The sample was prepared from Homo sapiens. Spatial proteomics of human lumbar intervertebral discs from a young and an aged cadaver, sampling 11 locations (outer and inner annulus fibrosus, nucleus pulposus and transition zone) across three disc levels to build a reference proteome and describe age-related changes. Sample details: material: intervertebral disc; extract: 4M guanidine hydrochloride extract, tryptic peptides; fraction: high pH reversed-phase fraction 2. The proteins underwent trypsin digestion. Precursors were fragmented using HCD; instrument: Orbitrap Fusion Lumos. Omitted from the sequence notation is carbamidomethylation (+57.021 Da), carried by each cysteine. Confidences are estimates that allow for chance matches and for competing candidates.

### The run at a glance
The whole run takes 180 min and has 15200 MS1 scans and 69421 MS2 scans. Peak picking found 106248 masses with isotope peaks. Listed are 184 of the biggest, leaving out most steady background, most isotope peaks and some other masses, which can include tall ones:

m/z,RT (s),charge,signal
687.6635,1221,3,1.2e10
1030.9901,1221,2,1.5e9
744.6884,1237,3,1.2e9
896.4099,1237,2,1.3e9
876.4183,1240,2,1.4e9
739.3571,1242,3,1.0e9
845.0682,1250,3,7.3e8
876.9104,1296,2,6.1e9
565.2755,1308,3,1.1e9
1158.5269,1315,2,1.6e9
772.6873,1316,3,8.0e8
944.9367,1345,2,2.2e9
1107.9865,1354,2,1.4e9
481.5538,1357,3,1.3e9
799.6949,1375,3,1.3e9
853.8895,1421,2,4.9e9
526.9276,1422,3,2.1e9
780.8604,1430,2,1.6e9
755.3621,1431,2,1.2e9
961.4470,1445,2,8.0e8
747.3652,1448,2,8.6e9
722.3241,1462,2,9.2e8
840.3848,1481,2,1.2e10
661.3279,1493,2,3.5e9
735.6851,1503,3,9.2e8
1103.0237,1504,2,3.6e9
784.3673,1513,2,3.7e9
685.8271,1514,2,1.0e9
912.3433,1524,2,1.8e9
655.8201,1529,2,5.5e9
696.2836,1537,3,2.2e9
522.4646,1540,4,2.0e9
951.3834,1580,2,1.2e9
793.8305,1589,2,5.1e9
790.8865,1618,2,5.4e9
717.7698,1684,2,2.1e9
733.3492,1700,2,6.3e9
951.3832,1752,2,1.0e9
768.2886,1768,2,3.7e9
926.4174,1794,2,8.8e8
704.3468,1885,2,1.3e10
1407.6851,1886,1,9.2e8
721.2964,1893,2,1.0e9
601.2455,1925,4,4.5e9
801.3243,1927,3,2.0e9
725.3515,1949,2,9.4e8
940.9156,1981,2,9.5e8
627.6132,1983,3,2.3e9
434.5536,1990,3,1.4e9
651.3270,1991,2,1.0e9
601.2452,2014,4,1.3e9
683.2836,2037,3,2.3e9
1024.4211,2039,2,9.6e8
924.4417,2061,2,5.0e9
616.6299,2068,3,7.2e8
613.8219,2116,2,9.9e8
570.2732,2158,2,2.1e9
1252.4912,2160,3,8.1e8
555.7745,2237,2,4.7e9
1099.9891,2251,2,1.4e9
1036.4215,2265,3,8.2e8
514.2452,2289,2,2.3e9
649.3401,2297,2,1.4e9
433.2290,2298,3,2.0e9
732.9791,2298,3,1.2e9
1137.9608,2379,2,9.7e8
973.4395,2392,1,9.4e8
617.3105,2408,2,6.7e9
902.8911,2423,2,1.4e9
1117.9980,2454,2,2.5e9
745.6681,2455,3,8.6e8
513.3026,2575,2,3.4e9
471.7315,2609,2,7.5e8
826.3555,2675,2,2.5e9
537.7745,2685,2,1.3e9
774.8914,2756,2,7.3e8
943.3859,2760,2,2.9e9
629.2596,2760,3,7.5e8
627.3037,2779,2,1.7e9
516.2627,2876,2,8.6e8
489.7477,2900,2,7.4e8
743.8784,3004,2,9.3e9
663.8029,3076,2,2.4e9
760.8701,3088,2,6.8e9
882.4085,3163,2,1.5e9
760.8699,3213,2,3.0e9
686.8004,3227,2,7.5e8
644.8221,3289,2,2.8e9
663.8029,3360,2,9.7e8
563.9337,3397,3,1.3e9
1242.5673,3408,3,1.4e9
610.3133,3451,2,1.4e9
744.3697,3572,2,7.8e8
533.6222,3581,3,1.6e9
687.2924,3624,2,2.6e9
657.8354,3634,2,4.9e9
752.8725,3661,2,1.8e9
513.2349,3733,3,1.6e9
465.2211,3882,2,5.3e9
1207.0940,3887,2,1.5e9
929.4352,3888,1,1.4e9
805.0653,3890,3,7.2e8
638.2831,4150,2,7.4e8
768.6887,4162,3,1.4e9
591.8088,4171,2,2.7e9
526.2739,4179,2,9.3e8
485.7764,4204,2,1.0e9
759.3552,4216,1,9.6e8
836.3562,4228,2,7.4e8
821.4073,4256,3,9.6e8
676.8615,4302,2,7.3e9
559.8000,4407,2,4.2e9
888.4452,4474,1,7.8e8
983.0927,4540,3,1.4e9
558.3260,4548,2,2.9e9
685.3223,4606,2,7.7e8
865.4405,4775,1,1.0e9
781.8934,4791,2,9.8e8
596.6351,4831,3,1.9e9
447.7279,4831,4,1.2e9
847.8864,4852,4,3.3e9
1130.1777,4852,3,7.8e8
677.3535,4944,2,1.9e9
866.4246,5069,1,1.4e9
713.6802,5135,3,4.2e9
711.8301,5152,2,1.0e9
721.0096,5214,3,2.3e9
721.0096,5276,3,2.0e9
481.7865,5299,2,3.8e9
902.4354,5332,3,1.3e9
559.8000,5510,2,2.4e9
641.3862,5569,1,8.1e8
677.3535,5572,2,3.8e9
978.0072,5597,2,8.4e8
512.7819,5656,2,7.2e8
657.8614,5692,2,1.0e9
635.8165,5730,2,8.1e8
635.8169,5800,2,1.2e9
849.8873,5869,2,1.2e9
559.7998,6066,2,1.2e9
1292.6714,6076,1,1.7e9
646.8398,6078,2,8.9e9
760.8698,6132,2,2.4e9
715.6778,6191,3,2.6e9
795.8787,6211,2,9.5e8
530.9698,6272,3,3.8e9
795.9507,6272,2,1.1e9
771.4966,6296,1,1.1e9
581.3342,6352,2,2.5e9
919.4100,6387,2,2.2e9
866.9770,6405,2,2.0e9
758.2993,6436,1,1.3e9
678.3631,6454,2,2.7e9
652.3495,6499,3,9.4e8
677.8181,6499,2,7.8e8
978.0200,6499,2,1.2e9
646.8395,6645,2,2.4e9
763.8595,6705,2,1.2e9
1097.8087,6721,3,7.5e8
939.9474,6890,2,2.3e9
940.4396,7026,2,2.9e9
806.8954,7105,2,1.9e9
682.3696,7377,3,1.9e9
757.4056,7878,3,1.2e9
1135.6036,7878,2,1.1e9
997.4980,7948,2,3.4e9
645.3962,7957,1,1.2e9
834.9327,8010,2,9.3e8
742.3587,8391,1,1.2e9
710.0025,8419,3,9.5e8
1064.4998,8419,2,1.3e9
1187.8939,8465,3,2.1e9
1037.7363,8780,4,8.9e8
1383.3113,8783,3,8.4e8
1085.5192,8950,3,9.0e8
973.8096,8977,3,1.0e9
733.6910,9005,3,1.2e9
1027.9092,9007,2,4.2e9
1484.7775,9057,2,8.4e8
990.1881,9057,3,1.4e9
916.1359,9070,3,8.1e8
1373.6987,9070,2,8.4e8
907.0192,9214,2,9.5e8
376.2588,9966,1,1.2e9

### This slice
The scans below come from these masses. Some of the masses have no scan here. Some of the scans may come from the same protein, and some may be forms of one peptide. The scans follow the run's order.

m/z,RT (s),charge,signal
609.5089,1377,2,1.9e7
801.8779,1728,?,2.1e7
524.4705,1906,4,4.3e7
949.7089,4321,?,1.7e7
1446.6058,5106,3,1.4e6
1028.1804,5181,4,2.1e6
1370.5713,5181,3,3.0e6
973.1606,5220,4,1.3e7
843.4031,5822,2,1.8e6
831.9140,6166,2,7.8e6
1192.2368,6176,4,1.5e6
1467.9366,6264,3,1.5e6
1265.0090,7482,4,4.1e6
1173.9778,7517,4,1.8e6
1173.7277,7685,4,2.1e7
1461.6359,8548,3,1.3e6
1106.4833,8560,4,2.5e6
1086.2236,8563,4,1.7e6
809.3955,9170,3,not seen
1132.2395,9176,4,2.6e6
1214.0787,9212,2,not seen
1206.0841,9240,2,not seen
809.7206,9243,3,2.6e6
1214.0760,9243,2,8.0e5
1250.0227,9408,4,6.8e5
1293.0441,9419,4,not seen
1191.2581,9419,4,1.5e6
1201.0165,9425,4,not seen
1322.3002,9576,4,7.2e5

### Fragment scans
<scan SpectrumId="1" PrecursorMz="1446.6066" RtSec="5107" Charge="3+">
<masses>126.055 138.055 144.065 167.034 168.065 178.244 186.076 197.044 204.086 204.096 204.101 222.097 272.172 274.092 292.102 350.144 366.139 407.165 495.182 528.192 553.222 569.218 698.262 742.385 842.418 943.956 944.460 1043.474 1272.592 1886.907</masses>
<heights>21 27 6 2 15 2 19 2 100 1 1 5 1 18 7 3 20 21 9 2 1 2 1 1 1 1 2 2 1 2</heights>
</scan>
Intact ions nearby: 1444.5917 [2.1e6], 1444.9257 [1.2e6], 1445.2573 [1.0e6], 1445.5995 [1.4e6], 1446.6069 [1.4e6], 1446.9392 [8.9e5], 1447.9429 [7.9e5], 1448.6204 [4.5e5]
Assigned peaks:
ion	m/z
y5	742.385
y8 +GED	1043.474
y10 +TQ	1272.592
HexNAc fragment oxonium	138.055
HexNAc fragment oxonium	144.065
HexNAc-2H2O oxonium	168.065
HexNAc-H2O oxonium	186.076
HexNAc oxonium	204.086
NeuAc-H2O oxonium	274.092
NeuAc oxonium	292.102
HexHexNAc oxonium	366.139
Hex2HexNAc oxonium	528.192
Y0++	842.418
Y1++	943.956
Y1	1886.907
Y1++ M+1	944.460
Interpretation: LAN[+2651.9577]LTQGEDQYYLR via the M+2 peak
Confidence in the match: 90%
Competing matches: n/a
Source protein: Clusterin (CLU, P10909)

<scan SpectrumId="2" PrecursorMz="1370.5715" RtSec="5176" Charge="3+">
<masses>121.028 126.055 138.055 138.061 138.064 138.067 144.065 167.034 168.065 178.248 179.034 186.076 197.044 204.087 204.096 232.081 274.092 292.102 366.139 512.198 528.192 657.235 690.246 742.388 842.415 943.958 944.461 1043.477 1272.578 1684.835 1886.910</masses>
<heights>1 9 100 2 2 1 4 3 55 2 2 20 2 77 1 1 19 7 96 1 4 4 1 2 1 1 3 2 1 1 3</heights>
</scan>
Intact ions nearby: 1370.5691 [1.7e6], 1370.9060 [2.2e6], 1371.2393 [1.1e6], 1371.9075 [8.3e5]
Assigned peaks:
ion	m/z
y5	742.388
y8 +GED	1043.477
y10 +TQ	1272.578
HexNAc fragment oxonium	138.055
HexNAc fragment oxonium	144.065
HexNAc-2H2O oxonium	168.065
HexNAc-H2O oxonium	186.076
HexNAc oxonium	204.087
NeuAc-H2O oxonium	274.092
NeuAc oxonium	292.102
HexHexNAc oxonium	366.139
HexHexNAcFuc oxonium	512.198
Hex2HexNAc oxonium	528.192
HexHexNAcNeuAc oxonium	657.235
Y0++	842.415
Y1++	943.958
Y1	1886.910
Y1++ M+1	944.461
Interpretation: LAN[+2424.8671]LTQGEDQYYLR via the M+1 peak
Confidence in the match: 90%
Competing matches: n/a
Source protein: Clusterin (CLU, P10909)

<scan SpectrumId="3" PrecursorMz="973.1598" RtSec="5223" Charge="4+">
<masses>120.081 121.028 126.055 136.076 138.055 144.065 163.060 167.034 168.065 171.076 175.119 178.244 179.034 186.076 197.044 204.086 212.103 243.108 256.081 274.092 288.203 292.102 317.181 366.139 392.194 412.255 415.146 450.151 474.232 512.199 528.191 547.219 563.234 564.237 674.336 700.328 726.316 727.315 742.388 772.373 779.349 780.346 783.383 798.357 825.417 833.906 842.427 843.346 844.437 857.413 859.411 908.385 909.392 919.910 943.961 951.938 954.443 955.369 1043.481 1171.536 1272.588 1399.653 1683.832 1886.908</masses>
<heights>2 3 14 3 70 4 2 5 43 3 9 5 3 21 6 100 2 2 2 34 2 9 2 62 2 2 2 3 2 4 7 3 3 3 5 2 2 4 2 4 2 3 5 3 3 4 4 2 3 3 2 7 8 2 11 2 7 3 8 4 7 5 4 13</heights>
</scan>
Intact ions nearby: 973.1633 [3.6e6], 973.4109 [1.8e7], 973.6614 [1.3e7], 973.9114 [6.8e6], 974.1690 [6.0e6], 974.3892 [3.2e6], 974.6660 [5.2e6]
Assigned peaks:
ion	m/z
y1 +R	175.119
y2 +L	288.203
y5 +QYY	742.388
y6 +D	857.413
y8 +GE	1043.481
y9 +Q	1171.536
y10 +T	1272.588
b4	412.255
HexNAc fragment oxonium	138.055
HexNAc fragment oxonium	144.065
HexNAc-2H2O oxonium	168.065
HexNAc-H2O oxonium	186.076
HexNAc oxonium	204.086
NeuAc-H2O oxonium	274.092
NeuAc oxonium	292.102
HexHexNAc oxonium	366.139
Hex2HexNAc oxonium	528.191
Y0++	842.427
Y1++	943.961
Y0	1683.832
Y1	1886.908
imm(Y)	136.076
Interpretation: LAN[+2204.7724]LTQGEDQYYLR via the M+1 peak
Confidence in the match: 90%
Competing matches: n/a
Source protein: Clusterin (CLU, P10909)

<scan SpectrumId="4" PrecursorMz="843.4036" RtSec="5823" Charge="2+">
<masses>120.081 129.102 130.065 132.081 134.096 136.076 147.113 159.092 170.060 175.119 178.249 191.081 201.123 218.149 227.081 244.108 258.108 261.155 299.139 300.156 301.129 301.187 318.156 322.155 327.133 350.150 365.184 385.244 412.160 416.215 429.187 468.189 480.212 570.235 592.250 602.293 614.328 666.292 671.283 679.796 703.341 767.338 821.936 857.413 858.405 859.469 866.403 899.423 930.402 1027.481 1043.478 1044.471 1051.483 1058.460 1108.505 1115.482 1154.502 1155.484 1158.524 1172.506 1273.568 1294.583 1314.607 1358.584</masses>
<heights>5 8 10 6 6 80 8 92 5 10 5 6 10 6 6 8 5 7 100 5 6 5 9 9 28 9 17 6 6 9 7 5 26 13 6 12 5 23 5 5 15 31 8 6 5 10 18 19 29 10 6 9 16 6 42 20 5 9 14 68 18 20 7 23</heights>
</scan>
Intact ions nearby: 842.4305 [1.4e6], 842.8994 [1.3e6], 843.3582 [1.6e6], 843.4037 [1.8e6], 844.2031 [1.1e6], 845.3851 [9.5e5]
Assigned peaks:
ion	m/z
y1 +R	175.119
y4 +YYL	614.328
y6 +DQ	857.413
y8 +GE	1043.478
y10 +TQ[+0.9840]	1273.568
b3 +LAN[+0.9840]	300.156
y9-H2O	1154.502
y9-NH3	1155.484
imm(Y)	136.076
Interpretation: LAN[+0.9840]LTQ[+0.9840]GEDQYYLR
Confidence in the match: 75%
Competing matches: LAN[+0.9840]LTQGEDQ[+0.9840]YYLR (prob. 25%)
Too few site-determining ions to place the modification firmly.
Source protein: Clusterin (CLU, P10909)

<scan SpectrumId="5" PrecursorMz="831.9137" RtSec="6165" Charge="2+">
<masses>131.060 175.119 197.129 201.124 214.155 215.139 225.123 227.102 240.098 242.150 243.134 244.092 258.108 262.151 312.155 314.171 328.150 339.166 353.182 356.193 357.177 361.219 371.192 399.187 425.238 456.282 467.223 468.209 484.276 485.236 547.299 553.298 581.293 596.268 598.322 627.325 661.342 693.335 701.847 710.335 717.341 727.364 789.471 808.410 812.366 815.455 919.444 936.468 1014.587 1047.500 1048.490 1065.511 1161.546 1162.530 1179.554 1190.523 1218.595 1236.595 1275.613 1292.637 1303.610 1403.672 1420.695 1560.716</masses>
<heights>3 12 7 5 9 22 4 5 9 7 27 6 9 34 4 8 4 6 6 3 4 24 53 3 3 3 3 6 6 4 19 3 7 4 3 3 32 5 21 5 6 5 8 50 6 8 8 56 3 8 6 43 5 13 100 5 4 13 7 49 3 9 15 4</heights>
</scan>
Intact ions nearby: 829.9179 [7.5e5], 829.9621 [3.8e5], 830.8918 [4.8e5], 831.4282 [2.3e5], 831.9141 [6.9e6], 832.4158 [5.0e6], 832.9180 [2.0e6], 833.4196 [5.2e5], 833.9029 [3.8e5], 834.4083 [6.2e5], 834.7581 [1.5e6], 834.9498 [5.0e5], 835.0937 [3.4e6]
Assigned peaks:
ion	m/z
y1 +R	175.119
y2 +S	262.151
y3 +V	361.219
y4 +W	547.299
y5 +N	661.342
y6 +F	808.410
y7 +Q	936.468
y8 +E	1065.511
y9 +N	1179.554
y10 +L	1292.637
y11 +Q	1420.695
b2 +LE	243.134
b3 +Q	371.192
b4 +L	484.276
b5 +N	598.322
b6 +E	727.364
y7-NH3	919.444
y8-H2O	1047.500
y8-NH3	1048.490
y9-H2O	1161.546
y9-NH3	1162.530
y10-NH3	1275.613
y11-NH3	1403.672
y11-H2O++	701.847
b2-H2O	225.123
b3-H2O	353.182
b5-NH3	581.293
b6-NH3	710.335
a2	215.139
a4	456.282
int QL-CO	214.155
int EQ-H2O	240.098
int QL	242.150
int NE	244.092
int EQ	258.108
int LNE-H2O	339.166
int QLN	356.193
int LNE	357.177
int EQLN	485.236
Interpretation: LEQLNEQFNWVSR
Confidence in the match: 99%
Competing matches: n/a
Source protein: Clusterin (CLU, P10909)

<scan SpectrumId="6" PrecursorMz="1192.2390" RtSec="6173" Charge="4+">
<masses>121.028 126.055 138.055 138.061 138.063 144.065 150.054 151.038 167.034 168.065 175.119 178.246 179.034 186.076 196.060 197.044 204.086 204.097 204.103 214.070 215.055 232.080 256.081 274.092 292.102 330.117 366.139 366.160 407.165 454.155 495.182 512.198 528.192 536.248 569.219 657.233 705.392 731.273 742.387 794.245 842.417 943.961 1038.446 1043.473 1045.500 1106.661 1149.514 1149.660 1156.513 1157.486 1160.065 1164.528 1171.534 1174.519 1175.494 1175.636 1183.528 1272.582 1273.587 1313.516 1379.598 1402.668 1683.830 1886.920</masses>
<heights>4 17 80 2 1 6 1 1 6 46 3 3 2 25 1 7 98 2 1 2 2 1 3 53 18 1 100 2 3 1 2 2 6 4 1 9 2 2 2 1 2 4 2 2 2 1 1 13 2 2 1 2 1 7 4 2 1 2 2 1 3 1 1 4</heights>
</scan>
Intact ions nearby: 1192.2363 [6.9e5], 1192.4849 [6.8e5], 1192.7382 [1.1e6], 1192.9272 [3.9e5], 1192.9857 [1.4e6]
Assigned peaks:
ion	m/z
y1 +R	175.119
y5	742.387
y8 +GED	1043.473
y9 +Q	1171.534
y10 +T	1272.582
b12-NH3	1379.598
HexNAc fragment oxonium	138.055
HexNAc fragment oxonium	144.065
HexNAc-2H2O oxonium	168.065
HexNAc-H2O oxonium	186.076
HexNAc oxonium	204.086
NeuAc-H2O oxonium	274.092
NeuAc oxonium	292.102
HexHexNAc oxonium	366.139
HexHexNAcFuc oxonium	512.198
Hex2HexNAc oxonium	528.192
HexHexNAcNeuAc oxonium	657.233
Y0++	842.417
Y1++	943.961
Y2++	1045.500
Y0	1683.830
Y1	1886.920
y10 M+1	1273.587
Interpretation: LAN[+3081.0947]LTQGEDQYYLR via the M+1 peak
Confidence in the match: 90%
Competing matches: n/a
Source protein: Clusterin (CLU, P10909)

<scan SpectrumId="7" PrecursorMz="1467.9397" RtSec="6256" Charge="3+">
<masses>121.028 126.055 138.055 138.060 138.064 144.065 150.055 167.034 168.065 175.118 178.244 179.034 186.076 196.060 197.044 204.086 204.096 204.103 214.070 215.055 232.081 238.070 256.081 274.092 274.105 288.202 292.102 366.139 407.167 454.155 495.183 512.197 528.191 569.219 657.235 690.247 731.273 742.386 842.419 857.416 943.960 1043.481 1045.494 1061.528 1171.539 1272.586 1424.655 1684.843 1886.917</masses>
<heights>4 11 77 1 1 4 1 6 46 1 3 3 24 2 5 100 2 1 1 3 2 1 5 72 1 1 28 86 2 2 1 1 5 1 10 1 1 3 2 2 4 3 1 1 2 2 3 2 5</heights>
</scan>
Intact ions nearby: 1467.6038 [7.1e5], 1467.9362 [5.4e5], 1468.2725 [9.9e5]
Assigned peaks:
ion	m/z
y1 +R	175.118
y2 +L	288.202
y5 +QYY	742.386
y6 +D	857.416
y8 +GE	1043.481
y9 +Q	1171.539
y10 +T	1272.586
HexNAc fragment oxonium	138.055
HexNAc fragment oxonium	144.065
HexNAc-2H2O oxonium	168.065
HexNAc-H2O oxonium	186.076
HexNAc oxonium	204.086
NeuAc-H2O oxonium	274.092
NeuAc oxonium	292.102
HexHexNAc oxonium	366.139
HexHexNAcFuc oxonium	512.197
Hex2HexNAc oxonium	528.191
HexHexNAcNeuAc oxonium	657.235
Y0++	842.419
Y1++	943.960
Y2++	1045.494
Y1	1886.917
Interpretation: LAN[+2715.9626]LTQGEDQYYLR via the M+2 peak
Confidence in the match: 90%
Competing matches: n/a
Source protein: Clusterin (CLU, P10909)

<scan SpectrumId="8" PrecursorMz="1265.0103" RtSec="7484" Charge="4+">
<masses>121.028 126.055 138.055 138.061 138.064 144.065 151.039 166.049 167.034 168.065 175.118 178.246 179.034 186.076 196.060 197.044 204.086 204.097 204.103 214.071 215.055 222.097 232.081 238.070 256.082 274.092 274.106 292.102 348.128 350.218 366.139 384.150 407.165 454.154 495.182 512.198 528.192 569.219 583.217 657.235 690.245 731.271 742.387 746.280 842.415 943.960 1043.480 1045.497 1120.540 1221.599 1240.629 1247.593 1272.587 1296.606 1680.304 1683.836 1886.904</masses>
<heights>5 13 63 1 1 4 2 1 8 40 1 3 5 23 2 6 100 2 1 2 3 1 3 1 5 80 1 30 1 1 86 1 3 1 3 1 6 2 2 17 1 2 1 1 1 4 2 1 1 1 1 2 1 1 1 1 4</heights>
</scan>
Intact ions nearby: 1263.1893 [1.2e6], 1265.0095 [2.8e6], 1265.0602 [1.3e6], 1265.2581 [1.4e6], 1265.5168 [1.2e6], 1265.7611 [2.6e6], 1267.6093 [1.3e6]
Assigned peaks:
ion	m/z
y1 +R	175.118
y5	742.387
y8 +GED	1043.480
y10 +TQ	1272.587
HexNAc fragment oxonium	138.055
HexNAc fragment oxonium	144.065
HexNAc-2H2O oxonium	168.065
HexNAc-H2O oxonium	186.076
HexNAc oxonium	204.086
NeuAc-H2O oxonium	274.092
NeuAc oxonium	292.102
HexHexNAc oxonium	366.139
HexHexNAcFuc oxonium	512.198
Hex2HexNAc oxonium	528.192
HexHexNAcNeuAc oxonium	657.235
Y0++	842.415
Y1++	943.960
Y2++	1045.497
Y0	1683.836
Y1	1886.904
Interpretation: LAN[+3372.1902]LTQGEDQYYLR via the M+1 peak
Confidence in the match: 90%
Competing matches: n/a
Source protein: Clusterin (CLU, P10909)

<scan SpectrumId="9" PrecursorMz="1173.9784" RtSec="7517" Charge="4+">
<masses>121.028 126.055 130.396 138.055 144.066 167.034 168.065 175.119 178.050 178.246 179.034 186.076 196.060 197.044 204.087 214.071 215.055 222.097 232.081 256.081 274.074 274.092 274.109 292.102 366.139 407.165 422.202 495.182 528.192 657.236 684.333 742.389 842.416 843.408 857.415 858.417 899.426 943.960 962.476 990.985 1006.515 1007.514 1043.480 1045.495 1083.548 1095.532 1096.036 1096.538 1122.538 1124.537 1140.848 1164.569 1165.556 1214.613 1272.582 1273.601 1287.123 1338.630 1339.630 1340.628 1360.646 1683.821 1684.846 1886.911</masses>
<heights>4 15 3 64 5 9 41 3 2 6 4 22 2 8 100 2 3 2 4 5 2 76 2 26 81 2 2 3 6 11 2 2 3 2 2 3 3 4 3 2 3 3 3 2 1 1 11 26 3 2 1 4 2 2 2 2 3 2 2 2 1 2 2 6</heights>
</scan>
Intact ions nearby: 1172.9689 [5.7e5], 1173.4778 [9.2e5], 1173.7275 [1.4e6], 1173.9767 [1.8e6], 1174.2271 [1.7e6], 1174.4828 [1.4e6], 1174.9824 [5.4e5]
Assigned peaks:
ion	m/z
y1 +R	175.119
y5	742.389
y6 +D	857.415
y8 +GE	1043.480
y10 +TQ	1272.582
y11-H2O++	684.333
HexNAc fragment oxonium	138.055
HexNAc fragment oxonium	144.066
HexNAc-2H2O oxonium	168.065
HexNAc-H2O oxonium	186.076
HexNAc oxonium	204.087
NeuAc-H2O oxonium	274.092
NeuAc oxonium	292.102
HexHexNAc oxonium	366.139
Hex2HexNAc oxonium	528.192
HexHexNAcNeuAc oxonium	657.236
Y0++	842.416
Y1++	943.960
Y2++	1045.495
Y0	1683.821
Y1	1886.911
y6 M+1	858.417
Interpretation: LAN[+3007.0580]LTQGEDQYYLR via the M+2 peak
Confidence in the match: 90%
Competing matches: n/a
Source protein: Clusterin (CLU, P10909)

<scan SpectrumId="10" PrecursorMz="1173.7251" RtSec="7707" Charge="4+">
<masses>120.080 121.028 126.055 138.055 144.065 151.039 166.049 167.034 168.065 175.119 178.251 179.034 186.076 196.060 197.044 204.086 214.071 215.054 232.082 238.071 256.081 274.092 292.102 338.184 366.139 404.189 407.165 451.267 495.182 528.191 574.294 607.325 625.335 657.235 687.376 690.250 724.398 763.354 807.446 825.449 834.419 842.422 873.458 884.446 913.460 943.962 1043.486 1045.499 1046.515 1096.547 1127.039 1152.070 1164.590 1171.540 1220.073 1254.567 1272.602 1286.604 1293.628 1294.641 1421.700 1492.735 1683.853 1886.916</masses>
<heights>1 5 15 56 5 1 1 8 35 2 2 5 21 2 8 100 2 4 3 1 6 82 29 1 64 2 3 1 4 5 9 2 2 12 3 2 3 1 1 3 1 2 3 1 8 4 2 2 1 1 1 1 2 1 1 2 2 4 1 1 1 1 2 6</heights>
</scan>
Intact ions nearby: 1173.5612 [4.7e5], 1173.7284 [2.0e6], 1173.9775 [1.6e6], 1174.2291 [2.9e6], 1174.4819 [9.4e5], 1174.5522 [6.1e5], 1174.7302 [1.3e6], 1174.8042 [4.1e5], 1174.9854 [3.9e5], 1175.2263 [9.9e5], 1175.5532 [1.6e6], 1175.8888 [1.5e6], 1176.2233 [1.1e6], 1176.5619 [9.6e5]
Assigned peaks:
ion	m/z
y1 +R	175.119
y3 +YL	451.267
y8	1043.486
y9 +Q	1171.540
y10 +T	1272.602
y10-H2O	1254.567
HexNAc fragment oxonium	138.055
HexNAc fragment oxonium	144.065
HexNAc-2H2O oxonium	168.065
HexNAc-H2O oxonium	186.076
HexNAc oxonium	204.086
NeuAc-H2O oxonium	274.092
NeuAc oxonium	292.102
HexHexNAc oxonium	366.139
Hex2HexNAc oxonium	528.191
HexHexNAcNeuAc oxonium	657.235
Y0++	842.422
Y1++	943.962
Y2++	1045.499
Y0	1683.853
Y1	1886.916
Interpretation: LAN[+3007.0580]LTQGEDQYYLR via the M+1 peak
Confidence in the match: 90%
Competing matches: n/a
Source protein: Clusterin (CLU, P10909)

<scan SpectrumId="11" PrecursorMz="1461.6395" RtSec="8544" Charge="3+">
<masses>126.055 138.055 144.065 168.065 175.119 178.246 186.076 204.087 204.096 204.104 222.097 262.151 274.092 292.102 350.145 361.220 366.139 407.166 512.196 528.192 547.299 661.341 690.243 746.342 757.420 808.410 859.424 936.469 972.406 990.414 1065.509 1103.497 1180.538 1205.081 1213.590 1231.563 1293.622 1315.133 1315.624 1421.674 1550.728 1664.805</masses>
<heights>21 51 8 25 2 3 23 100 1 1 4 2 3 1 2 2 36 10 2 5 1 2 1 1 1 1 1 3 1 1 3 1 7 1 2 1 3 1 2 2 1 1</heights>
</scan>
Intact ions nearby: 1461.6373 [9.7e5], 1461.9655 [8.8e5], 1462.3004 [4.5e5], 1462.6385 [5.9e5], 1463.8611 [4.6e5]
Assigned peaks: none made
Interpretation: unassigned

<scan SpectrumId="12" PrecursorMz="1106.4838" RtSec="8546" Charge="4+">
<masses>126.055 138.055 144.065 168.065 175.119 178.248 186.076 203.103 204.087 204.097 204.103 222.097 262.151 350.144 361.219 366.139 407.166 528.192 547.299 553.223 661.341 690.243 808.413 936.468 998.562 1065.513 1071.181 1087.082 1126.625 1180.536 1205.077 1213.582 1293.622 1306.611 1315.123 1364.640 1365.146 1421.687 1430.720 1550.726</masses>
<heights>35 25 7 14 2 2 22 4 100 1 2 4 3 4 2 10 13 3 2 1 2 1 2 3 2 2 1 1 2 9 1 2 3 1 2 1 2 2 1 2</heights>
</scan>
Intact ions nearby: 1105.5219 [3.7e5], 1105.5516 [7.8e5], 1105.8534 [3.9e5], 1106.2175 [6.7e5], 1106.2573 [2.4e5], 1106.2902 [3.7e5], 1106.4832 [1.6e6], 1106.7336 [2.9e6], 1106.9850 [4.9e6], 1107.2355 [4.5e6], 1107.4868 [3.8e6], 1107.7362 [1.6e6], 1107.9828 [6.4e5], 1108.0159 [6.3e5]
Assigned peaks: none made
Interpretation: unidentified

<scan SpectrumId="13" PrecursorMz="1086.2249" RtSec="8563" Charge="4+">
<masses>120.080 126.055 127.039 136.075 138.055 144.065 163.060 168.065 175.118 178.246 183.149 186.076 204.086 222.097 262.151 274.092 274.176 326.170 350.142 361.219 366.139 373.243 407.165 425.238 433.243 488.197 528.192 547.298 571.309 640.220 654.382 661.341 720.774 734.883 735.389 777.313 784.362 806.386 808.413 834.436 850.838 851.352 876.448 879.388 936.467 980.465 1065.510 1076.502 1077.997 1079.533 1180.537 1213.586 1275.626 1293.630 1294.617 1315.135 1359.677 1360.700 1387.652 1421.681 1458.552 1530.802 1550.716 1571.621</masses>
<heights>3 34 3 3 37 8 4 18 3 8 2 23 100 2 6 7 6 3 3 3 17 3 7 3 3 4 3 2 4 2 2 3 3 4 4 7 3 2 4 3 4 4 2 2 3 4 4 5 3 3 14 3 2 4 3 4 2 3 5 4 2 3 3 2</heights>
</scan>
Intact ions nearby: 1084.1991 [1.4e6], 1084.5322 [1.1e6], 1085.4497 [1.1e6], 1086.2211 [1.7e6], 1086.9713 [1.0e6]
Assigned peaks: none made
Interpretation: unassigned

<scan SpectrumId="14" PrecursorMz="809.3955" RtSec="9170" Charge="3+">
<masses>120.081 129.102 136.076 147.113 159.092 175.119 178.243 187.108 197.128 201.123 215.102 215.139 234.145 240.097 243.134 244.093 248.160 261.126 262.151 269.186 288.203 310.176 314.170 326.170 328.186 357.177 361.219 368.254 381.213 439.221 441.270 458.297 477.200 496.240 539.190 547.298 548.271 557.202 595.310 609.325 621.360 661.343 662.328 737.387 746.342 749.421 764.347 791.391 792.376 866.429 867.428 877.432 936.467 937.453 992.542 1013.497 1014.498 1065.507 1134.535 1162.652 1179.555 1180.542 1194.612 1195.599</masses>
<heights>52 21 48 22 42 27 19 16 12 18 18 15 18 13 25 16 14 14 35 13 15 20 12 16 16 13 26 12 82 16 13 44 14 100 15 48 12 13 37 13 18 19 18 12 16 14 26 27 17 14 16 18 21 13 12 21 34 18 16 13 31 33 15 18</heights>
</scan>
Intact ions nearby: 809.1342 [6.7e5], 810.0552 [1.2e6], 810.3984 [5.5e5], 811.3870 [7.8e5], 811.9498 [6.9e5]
Relative to scan 5, this peptide measures about 763.35 Da heavier. Shared peaks include that scan's y1, y2, y3, y4, y5, y7, y8 and y9. Shifted by that mass: scan 5's b3 to 1134.535 (b10 here).
Assigned peaks:
ion	m/z
y1 +R	175.119
y2 +S	262.151
y3 +V	361.219
y4 +W	547.298
y5 +N	661.343
y7 +QF	936.467
y8 +E	1065.507
y9 +N	1179.555
b2 +M[+15.9949]L	261.126
b4 +N[+0.9840]T	477.200
b7 +SSL	764.347
b8 +L	877.432
b10 +EQ	1134.535
b2-CH4SO	197.128
b7-H2O	746.342
int LNE	357.177
imm(F)	120.081
imm(W)	159.092
Interpretation: M[+15.9949]LN[+0.9840]TSSLLEQLNEQFNWVSR
Confidence in the match: 95%
Competing matches: n/a
Source protein: Clusterin (CLU, P10909)

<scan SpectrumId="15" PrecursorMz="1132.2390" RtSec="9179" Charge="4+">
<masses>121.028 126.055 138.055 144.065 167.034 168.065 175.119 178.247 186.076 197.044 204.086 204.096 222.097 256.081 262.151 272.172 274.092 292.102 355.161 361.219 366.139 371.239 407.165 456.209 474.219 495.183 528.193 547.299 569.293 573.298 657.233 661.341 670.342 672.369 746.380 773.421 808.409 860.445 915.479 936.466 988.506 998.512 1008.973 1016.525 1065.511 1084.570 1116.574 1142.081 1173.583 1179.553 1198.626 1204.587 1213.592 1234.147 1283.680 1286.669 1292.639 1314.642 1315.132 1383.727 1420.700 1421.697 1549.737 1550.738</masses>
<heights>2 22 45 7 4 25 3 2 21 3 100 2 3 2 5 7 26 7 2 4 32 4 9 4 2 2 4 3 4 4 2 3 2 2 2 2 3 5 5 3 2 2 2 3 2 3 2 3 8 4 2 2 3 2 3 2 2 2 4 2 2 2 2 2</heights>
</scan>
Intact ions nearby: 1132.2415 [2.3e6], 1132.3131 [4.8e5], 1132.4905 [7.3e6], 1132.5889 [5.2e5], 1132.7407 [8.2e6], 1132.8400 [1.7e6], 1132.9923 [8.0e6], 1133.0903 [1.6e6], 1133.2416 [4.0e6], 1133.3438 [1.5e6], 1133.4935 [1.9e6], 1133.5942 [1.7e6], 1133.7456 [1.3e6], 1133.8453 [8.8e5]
Assigned peaks: none made
Interpretation: none found

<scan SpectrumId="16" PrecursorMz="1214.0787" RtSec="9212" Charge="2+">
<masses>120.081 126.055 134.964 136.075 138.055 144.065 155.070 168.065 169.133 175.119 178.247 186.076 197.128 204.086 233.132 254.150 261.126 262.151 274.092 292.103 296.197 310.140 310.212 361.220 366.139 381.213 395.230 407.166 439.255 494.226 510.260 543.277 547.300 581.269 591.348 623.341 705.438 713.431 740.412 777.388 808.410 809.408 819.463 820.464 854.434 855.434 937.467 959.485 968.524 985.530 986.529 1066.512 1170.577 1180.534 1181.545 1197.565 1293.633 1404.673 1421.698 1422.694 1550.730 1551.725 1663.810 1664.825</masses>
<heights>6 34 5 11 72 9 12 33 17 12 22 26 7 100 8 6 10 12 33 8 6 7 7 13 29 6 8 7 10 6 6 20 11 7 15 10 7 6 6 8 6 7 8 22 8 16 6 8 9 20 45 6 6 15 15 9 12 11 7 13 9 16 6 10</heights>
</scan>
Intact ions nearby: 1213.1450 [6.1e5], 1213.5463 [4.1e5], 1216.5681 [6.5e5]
Relative to scan 14, this peptide measures about 0.98 Da heavier. Shared peaks include scan 14's b2, y1, y2, y3 and y4. Moved by the same mass: that scan's y7 to 937.467, y9 to 1180.534.
Assigned peaks:
ion	m/z
y1 +R	175.119
y2 +S	262.151
y3 +V	361.220
y4 +W	547.300
y6 +FN	808.410
y7 +Q[+0.9840]	937.467
y8 +E	1066.512
y9 +N	1180.534
y10 +L	1293.633
y11 +Q	1421.698
y12 +E	1550.730
y13 +L	1663.810
b2 +M[+15.9949]L	261.126
y11-NH3	1404.673
b2-CH4SO	197.128
a2	233.132
imm(F)	120.081
y9 M+1	1181.545
y12 M+1	1551.725
y13 M+1	1664.825
Interpretation: M[+15.9949]LN[+0.9840]TSSLLEQLNEQ[+0.9840]FNWVSR
Confidence in the match: 65%
Competing matches: M[+15.9949]LN[+0.9840]TSSLLEQLNEQFN[+0.9840]WVSR (prob. 25%)
Too few site-determining ions to place the modification firmly.
Source protein: Clusterin (CLU, P10909)

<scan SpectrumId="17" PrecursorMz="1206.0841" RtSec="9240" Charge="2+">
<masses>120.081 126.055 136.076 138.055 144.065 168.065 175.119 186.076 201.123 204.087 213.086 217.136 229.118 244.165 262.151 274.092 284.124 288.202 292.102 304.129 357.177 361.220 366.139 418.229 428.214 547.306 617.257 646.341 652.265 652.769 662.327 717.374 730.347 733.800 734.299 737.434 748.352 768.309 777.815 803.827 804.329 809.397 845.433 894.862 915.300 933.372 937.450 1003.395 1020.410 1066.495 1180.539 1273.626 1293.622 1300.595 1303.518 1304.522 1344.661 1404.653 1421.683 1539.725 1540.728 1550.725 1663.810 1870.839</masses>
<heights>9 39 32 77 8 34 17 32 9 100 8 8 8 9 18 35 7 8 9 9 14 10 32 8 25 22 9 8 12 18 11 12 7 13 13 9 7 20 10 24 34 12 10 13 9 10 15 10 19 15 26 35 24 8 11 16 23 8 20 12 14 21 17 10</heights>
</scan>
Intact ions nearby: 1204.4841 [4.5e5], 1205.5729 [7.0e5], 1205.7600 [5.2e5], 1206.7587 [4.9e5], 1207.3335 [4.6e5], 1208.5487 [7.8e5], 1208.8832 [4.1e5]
Compared with scan 14, this peptide measures about 15.01 Da lighter. Shared peaks include scan 14's y1, y2 and y3.
Assigned peaks:
ion	m/z
y1 +R	175.119
y2 +S	262.151
y3 +V	361.220
y5 +N[+0.9840]W	662.327
y6 +F	809.397
y7 +Q	937.450
y8 +E	1066.495
y9 +N	1180.539
y10 +L	1293.622
y11 +Q	1421.683
y12 +E	1550.725
y13 +L	1663.810
b7	748.352
y11-NH3	1404.653
b6-H2O	617.257
b7-H2O	730.347
a2	217.136
int LNE	357.177
imm(F)	120.081
Interpretation: MLN[+0.9840]TSSLLEQLNEQFN[+0.9840]WVSR
Confidence in the match: 90%
Competing matches: n/a
Source protein: Clusterin (CLU, P10909)

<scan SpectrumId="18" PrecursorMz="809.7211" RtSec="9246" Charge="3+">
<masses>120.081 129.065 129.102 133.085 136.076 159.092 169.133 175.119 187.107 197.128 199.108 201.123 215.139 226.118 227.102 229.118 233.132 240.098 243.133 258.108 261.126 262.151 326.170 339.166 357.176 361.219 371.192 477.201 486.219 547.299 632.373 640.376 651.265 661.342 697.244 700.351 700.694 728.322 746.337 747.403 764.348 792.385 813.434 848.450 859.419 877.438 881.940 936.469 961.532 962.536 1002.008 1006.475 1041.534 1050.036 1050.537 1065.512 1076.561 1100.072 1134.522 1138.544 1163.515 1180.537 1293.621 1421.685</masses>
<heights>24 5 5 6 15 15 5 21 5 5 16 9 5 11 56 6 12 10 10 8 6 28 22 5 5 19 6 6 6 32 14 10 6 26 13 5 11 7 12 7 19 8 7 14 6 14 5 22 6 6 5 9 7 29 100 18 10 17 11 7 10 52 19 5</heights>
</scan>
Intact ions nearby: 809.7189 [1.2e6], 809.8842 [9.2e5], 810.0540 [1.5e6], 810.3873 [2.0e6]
Against scan 14, this peptide measures about 0.98 Da heavier. Recurring here: scan 14's b8, y1, y2, y3, y4, y5, y7 and y8. Moved by the same mass: scan 14's y9 to 1180.537.
Assigned peaks:
ion	m/z
y1 +R	175.119
y2 +S	262.151
y3 +V	361.219
y4 +W	547.299
y5 +N	661.342
y7 +QF	936.469
y8 +E	1065.512
y9 +N[+0.9840]	1180.537
y10 +L	1293.621
y11 +Q	1421.685
b2 +M[+15.9949]L	261.126
b4 +N[+0.9840]T	477.201
b6 +SS	651.265
b7 +L	764.348
b8 +L	877.438
b9 +E	1006.475
y9-NH3	1163.515
b2-CH4SO	197.128
b7-CH4SO	700.351
b7-H2O	746.337
b8-CH4SO	813.434
b8-H2O	859.419
a2	233.132
int VS	187.107
int SL	201.123
int LE-CO	215.139
int LN[+0.9840]	229.118
int EQ-H2O	240.098
int LE	243.133
int EQ	258.108
int QLN[+0.9840]	357.176
int LEQ	371.192
int EQLN[+0.9840]	486.219
imm(F)	120.081
imm(W)	159.092
Interpretation: M[+15.9949]LN[+0.9840]TSSLLEQLN[+0.9840]EQFNWVSR
Confidence in the match: 95%
Competing matches: n/a
Source protein: Clusterin (CLU, P10909)

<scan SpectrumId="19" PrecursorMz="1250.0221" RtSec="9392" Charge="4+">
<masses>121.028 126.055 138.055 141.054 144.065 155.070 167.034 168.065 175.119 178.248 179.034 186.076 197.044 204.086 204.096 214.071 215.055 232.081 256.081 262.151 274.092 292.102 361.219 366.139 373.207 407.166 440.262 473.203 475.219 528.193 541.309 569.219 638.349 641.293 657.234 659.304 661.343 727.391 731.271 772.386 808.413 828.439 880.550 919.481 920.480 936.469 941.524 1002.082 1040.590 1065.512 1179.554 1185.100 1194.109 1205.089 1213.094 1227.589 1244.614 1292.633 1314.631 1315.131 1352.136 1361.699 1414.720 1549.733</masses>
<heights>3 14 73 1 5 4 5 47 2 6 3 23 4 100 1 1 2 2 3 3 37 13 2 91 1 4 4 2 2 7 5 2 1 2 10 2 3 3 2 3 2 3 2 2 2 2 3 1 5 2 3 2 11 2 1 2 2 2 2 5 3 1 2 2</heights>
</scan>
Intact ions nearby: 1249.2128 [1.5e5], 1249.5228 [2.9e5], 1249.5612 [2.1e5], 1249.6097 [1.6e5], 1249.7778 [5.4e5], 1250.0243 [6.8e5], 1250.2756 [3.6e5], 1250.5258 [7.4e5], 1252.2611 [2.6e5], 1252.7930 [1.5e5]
Assigned peaks:
ion	m/z
y1 +R	175.119
y2 +S	262.151
y3 +V	361.219
y5 +NW	661.343
y6 +F	808.413
y7 +Q	936.469
y8 +E	1065.512
y9 +N	1179.554
y10 +L	1292.633
y12 +EQ	1549.733
HexNAc fragment oxonium	138.055
HexNAc fragment oxonium	144.065
HexNAc-2H2O oxonium	168.065
HexNAc-H2O oxonium	186.076
HexNAc oxonium	204.086
NeuAc-H2O oxonium	274.092
NeuAc oxonium	292.102
HexHexNAc oxonium	366.139
Hex2HexNAc oxonium	528.193
HexHexNAcNeuAc oxonium	657.234
Y0++	1213.094
Y1++	1314.631
Y1++ M+1	1315.131
Interpretation: M[+15.9949]LNTSSLLEQLNEQFNWVSR, glycosylated (about 2571 Da of glycan, composition uncertain), taking the precursor as the M+1 isotope peak
Confidence in the match: 90%
Competing matches: n/a
Source protein: Clusterin (CLU, P10909)

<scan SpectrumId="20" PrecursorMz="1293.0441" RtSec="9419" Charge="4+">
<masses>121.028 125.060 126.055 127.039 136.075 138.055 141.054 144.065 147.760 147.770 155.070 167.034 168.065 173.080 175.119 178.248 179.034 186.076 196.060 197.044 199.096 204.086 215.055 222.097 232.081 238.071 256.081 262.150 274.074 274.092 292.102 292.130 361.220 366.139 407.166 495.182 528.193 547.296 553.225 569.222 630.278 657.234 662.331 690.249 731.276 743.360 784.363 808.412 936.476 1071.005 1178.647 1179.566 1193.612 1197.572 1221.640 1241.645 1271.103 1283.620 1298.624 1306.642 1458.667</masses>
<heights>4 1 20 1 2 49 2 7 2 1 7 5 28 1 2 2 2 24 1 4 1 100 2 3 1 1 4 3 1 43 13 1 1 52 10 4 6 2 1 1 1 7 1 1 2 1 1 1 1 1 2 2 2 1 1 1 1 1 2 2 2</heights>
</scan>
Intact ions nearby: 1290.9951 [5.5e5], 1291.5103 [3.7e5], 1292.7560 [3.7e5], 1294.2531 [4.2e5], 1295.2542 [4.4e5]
Assigned peaks: none made
Interpretation: no reliable match

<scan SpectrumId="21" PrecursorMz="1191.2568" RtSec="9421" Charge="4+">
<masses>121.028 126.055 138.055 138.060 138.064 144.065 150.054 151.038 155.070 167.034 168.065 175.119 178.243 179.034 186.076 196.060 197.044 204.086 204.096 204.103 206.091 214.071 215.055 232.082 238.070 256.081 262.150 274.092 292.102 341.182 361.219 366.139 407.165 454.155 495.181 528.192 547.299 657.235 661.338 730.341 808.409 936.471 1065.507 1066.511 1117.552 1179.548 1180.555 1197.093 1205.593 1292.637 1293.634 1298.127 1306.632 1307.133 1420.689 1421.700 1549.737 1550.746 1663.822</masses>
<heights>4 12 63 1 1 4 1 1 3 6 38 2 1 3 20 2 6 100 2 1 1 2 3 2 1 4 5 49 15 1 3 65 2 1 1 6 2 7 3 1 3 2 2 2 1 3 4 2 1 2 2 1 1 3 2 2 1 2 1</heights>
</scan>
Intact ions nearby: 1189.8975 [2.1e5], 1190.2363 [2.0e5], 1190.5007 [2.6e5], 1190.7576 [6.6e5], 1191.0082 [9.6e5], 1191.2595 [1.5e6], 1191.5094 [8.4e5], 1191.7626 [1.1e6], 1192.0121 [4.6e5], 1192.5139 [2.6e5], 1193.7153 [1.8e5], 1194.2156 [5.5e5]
Assigned peaks: none made
Interpretation: no confident match

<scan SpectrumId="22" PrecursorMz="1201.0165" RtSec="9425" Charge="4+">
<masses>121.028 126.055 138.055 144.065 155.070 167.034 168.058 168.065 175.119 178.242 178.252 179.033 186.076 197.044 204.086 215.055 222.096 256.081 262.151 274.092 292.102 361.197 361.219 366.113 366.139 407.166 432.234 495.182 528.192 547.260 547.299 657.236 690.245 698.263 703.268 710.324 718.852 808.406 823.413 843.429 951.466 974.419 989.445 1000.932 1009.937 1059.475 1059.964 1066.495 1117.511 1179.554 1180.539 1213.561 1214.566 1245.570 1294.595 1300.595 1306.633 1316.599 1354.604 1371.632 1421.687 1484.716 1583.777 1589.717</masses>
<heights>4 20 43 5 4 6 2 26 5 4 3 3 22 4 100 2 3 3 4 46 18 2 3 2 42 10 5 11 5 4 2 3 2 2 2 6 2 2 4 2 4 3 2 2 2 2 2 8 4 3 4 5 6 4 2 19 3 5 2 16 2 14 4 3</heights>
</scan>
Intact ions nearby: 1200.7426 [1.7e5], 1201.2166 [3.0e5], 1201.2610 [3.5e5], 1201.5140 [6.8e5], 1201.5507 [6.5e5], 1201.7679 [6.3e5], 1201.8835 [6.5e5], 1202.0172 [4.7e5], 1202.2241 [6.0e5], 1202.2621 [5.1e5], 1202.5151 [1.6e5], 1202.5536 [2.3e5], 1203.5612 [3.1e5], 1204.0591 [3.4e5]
Assigned peaks: none made
Interpretation: unidentified

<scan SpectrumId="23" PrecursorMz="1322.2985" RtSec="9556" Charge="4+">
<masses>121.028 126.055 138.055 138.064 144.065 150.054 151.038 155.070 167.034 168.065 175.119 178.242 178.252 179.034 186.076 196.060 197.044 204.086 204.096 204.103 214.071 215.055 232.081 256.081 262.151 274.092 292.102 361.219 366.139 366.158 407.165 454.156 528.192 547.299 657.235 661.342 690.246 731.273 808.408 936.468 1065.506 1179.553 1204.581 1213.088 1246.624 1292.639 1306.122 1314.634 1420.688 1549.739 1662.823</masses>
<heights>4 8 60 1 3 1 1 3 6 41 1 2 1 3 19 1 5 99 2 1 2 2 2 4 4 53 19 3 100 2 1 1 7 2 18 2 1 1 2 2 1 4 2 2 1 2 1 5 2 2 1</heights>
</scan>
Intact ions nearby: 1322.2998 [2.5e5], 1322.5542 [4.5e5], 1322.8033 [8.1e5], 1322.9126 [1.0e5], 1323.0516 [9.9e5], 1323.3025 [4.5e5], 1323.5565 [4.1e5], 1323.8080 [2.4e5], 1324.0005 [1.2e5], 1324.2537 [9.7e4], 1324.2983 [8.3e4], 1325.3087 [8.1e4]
Assigned peaks:
ion	m/z
y1 +R	175.119
y2 +S	262.151
y3 +V	361.219
y4 +W	547.299
y5 +N	661.342
y6 +F	808.408
y7 +Q	936.468
y8 +E	1065.506
y9 +N	1179.553
y10 +L	1292.639
y11 +Q	1420.688
y12 +E	1549.739
y13 +L	1662.823
b11	1246.624
HexNAc fragment oxonium	138.055
HexNAc fragment oxonium	144.065
HexNAc-2H2O oxonium	168.065
HexNAc-H2O oxonium	186.076
HexNAc oxonium	204.086
NeuAc-H2O oxonium	274.092
NeuAc oxonium	292.102
HexHexNAc oxonium	366.139
Hex2HexNAc oxonium	528.192
HexHexNAcNeuAc oxonium	657.235
Y0++	1213.088
Y1++	1314.634
Interpretation: M[+15.9949]LN[+2861.0001]TSSLLEQLNEQFNWVSR
Confidence in the match: 90%
Competing matches: n/a
Source protein: Clusterin (CLU, P10909)

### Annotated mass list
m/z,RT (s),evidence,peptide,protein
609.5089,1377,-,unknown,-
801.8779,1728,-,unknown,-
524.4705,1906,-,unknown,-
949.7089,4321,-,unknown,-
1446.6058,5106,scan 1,LAN[+2651.9577]LTQGEDQYYLR via the M+2 peak,CLU
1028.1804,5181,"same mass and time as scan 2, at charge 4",LAN[+2424.8671]LTQGEDQYYLR via the M+1 peak,CLU
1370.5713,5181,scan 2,LAN[+2424.8671]LTQGEDQYYLR via the M+1 peak,CLU
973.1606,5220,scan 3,LAN[+2204.7724]LTQGEDQYYLR via the M+1 peak,CLU
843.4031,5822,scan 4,LAN[+0.9840]LTQ[+0.9840]GEDQYYLR (site uncertain),CLU
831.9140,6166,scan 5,LEQLNEQFNWVSR,CLU
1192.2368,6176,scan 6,LAN[+3081.0947]LTQGEDQYYLR via the M+1 peak,CLU
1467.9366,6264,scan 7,LAN[+2715.9626]LTQGEDQYYLR via the M+2 peak,CLU
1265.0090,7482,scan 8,LAN[+3372.1902]LTQGEDQYYLR via the M+1 peak,CLU
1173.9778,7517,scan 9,LAN[+3007.0580]LTQGEDQYYLR via the M+2 peak,CLU
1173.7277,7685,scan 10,LAN[+3007.0580]LTQGEDQYYLR via the M+1 peak,CLU
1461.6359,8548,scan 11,unknown,-
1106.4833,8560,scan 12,unknown,-
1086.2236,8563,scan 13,unknown,-
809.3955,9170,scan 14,M[+15.9949]LN[+0.9840]TSSLLEQLNEQFNWVSR,CLU
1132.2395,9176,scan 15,unknown,-
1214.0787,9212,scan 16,M[+15.9949]LN[+0.9840]TSSLLEQLNEQ[+0.9840]FNWVSR (site uncertain),CLU
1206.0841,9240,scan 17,MLN[+0.9840]TSSLLEQLNEQFN[+0.9840]WVSR,CLU
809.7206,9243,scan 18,M[+15.9949]LN[+0.9840]TSSLLEQLN[+0.9840]EQFNWVSR,CLU
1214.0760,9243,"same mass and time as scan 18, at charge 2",M[+15.9949]LN[+0.9840]TSSLLEQLN[+0.9840]EQFNWVSR,CLU
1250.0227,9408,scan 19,"M[+15.9949]LNTSSLLEQLNEQFNWVSR with an N-glycan of about 2571 Da, composition not settled, taking the precursor as the M+1 isotope peak",CLU
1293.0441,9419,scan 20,unknown,-
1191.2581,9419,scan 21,unknown,-
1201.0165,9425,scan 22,unknown,-
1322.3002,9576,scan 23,M[+15.9949]LN[+2861.0001]TSSLLEQLNEQFNWVSR,CLU

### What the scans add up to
- Scans 1, 2, 3, 4, 5, 6, 7, 8, 9, 10, 14, 16, 17, 18, 19 and 23: 3 peptides of Clusterin (CLU, P10909). These scans cover residues 352-385 of its 449 residues.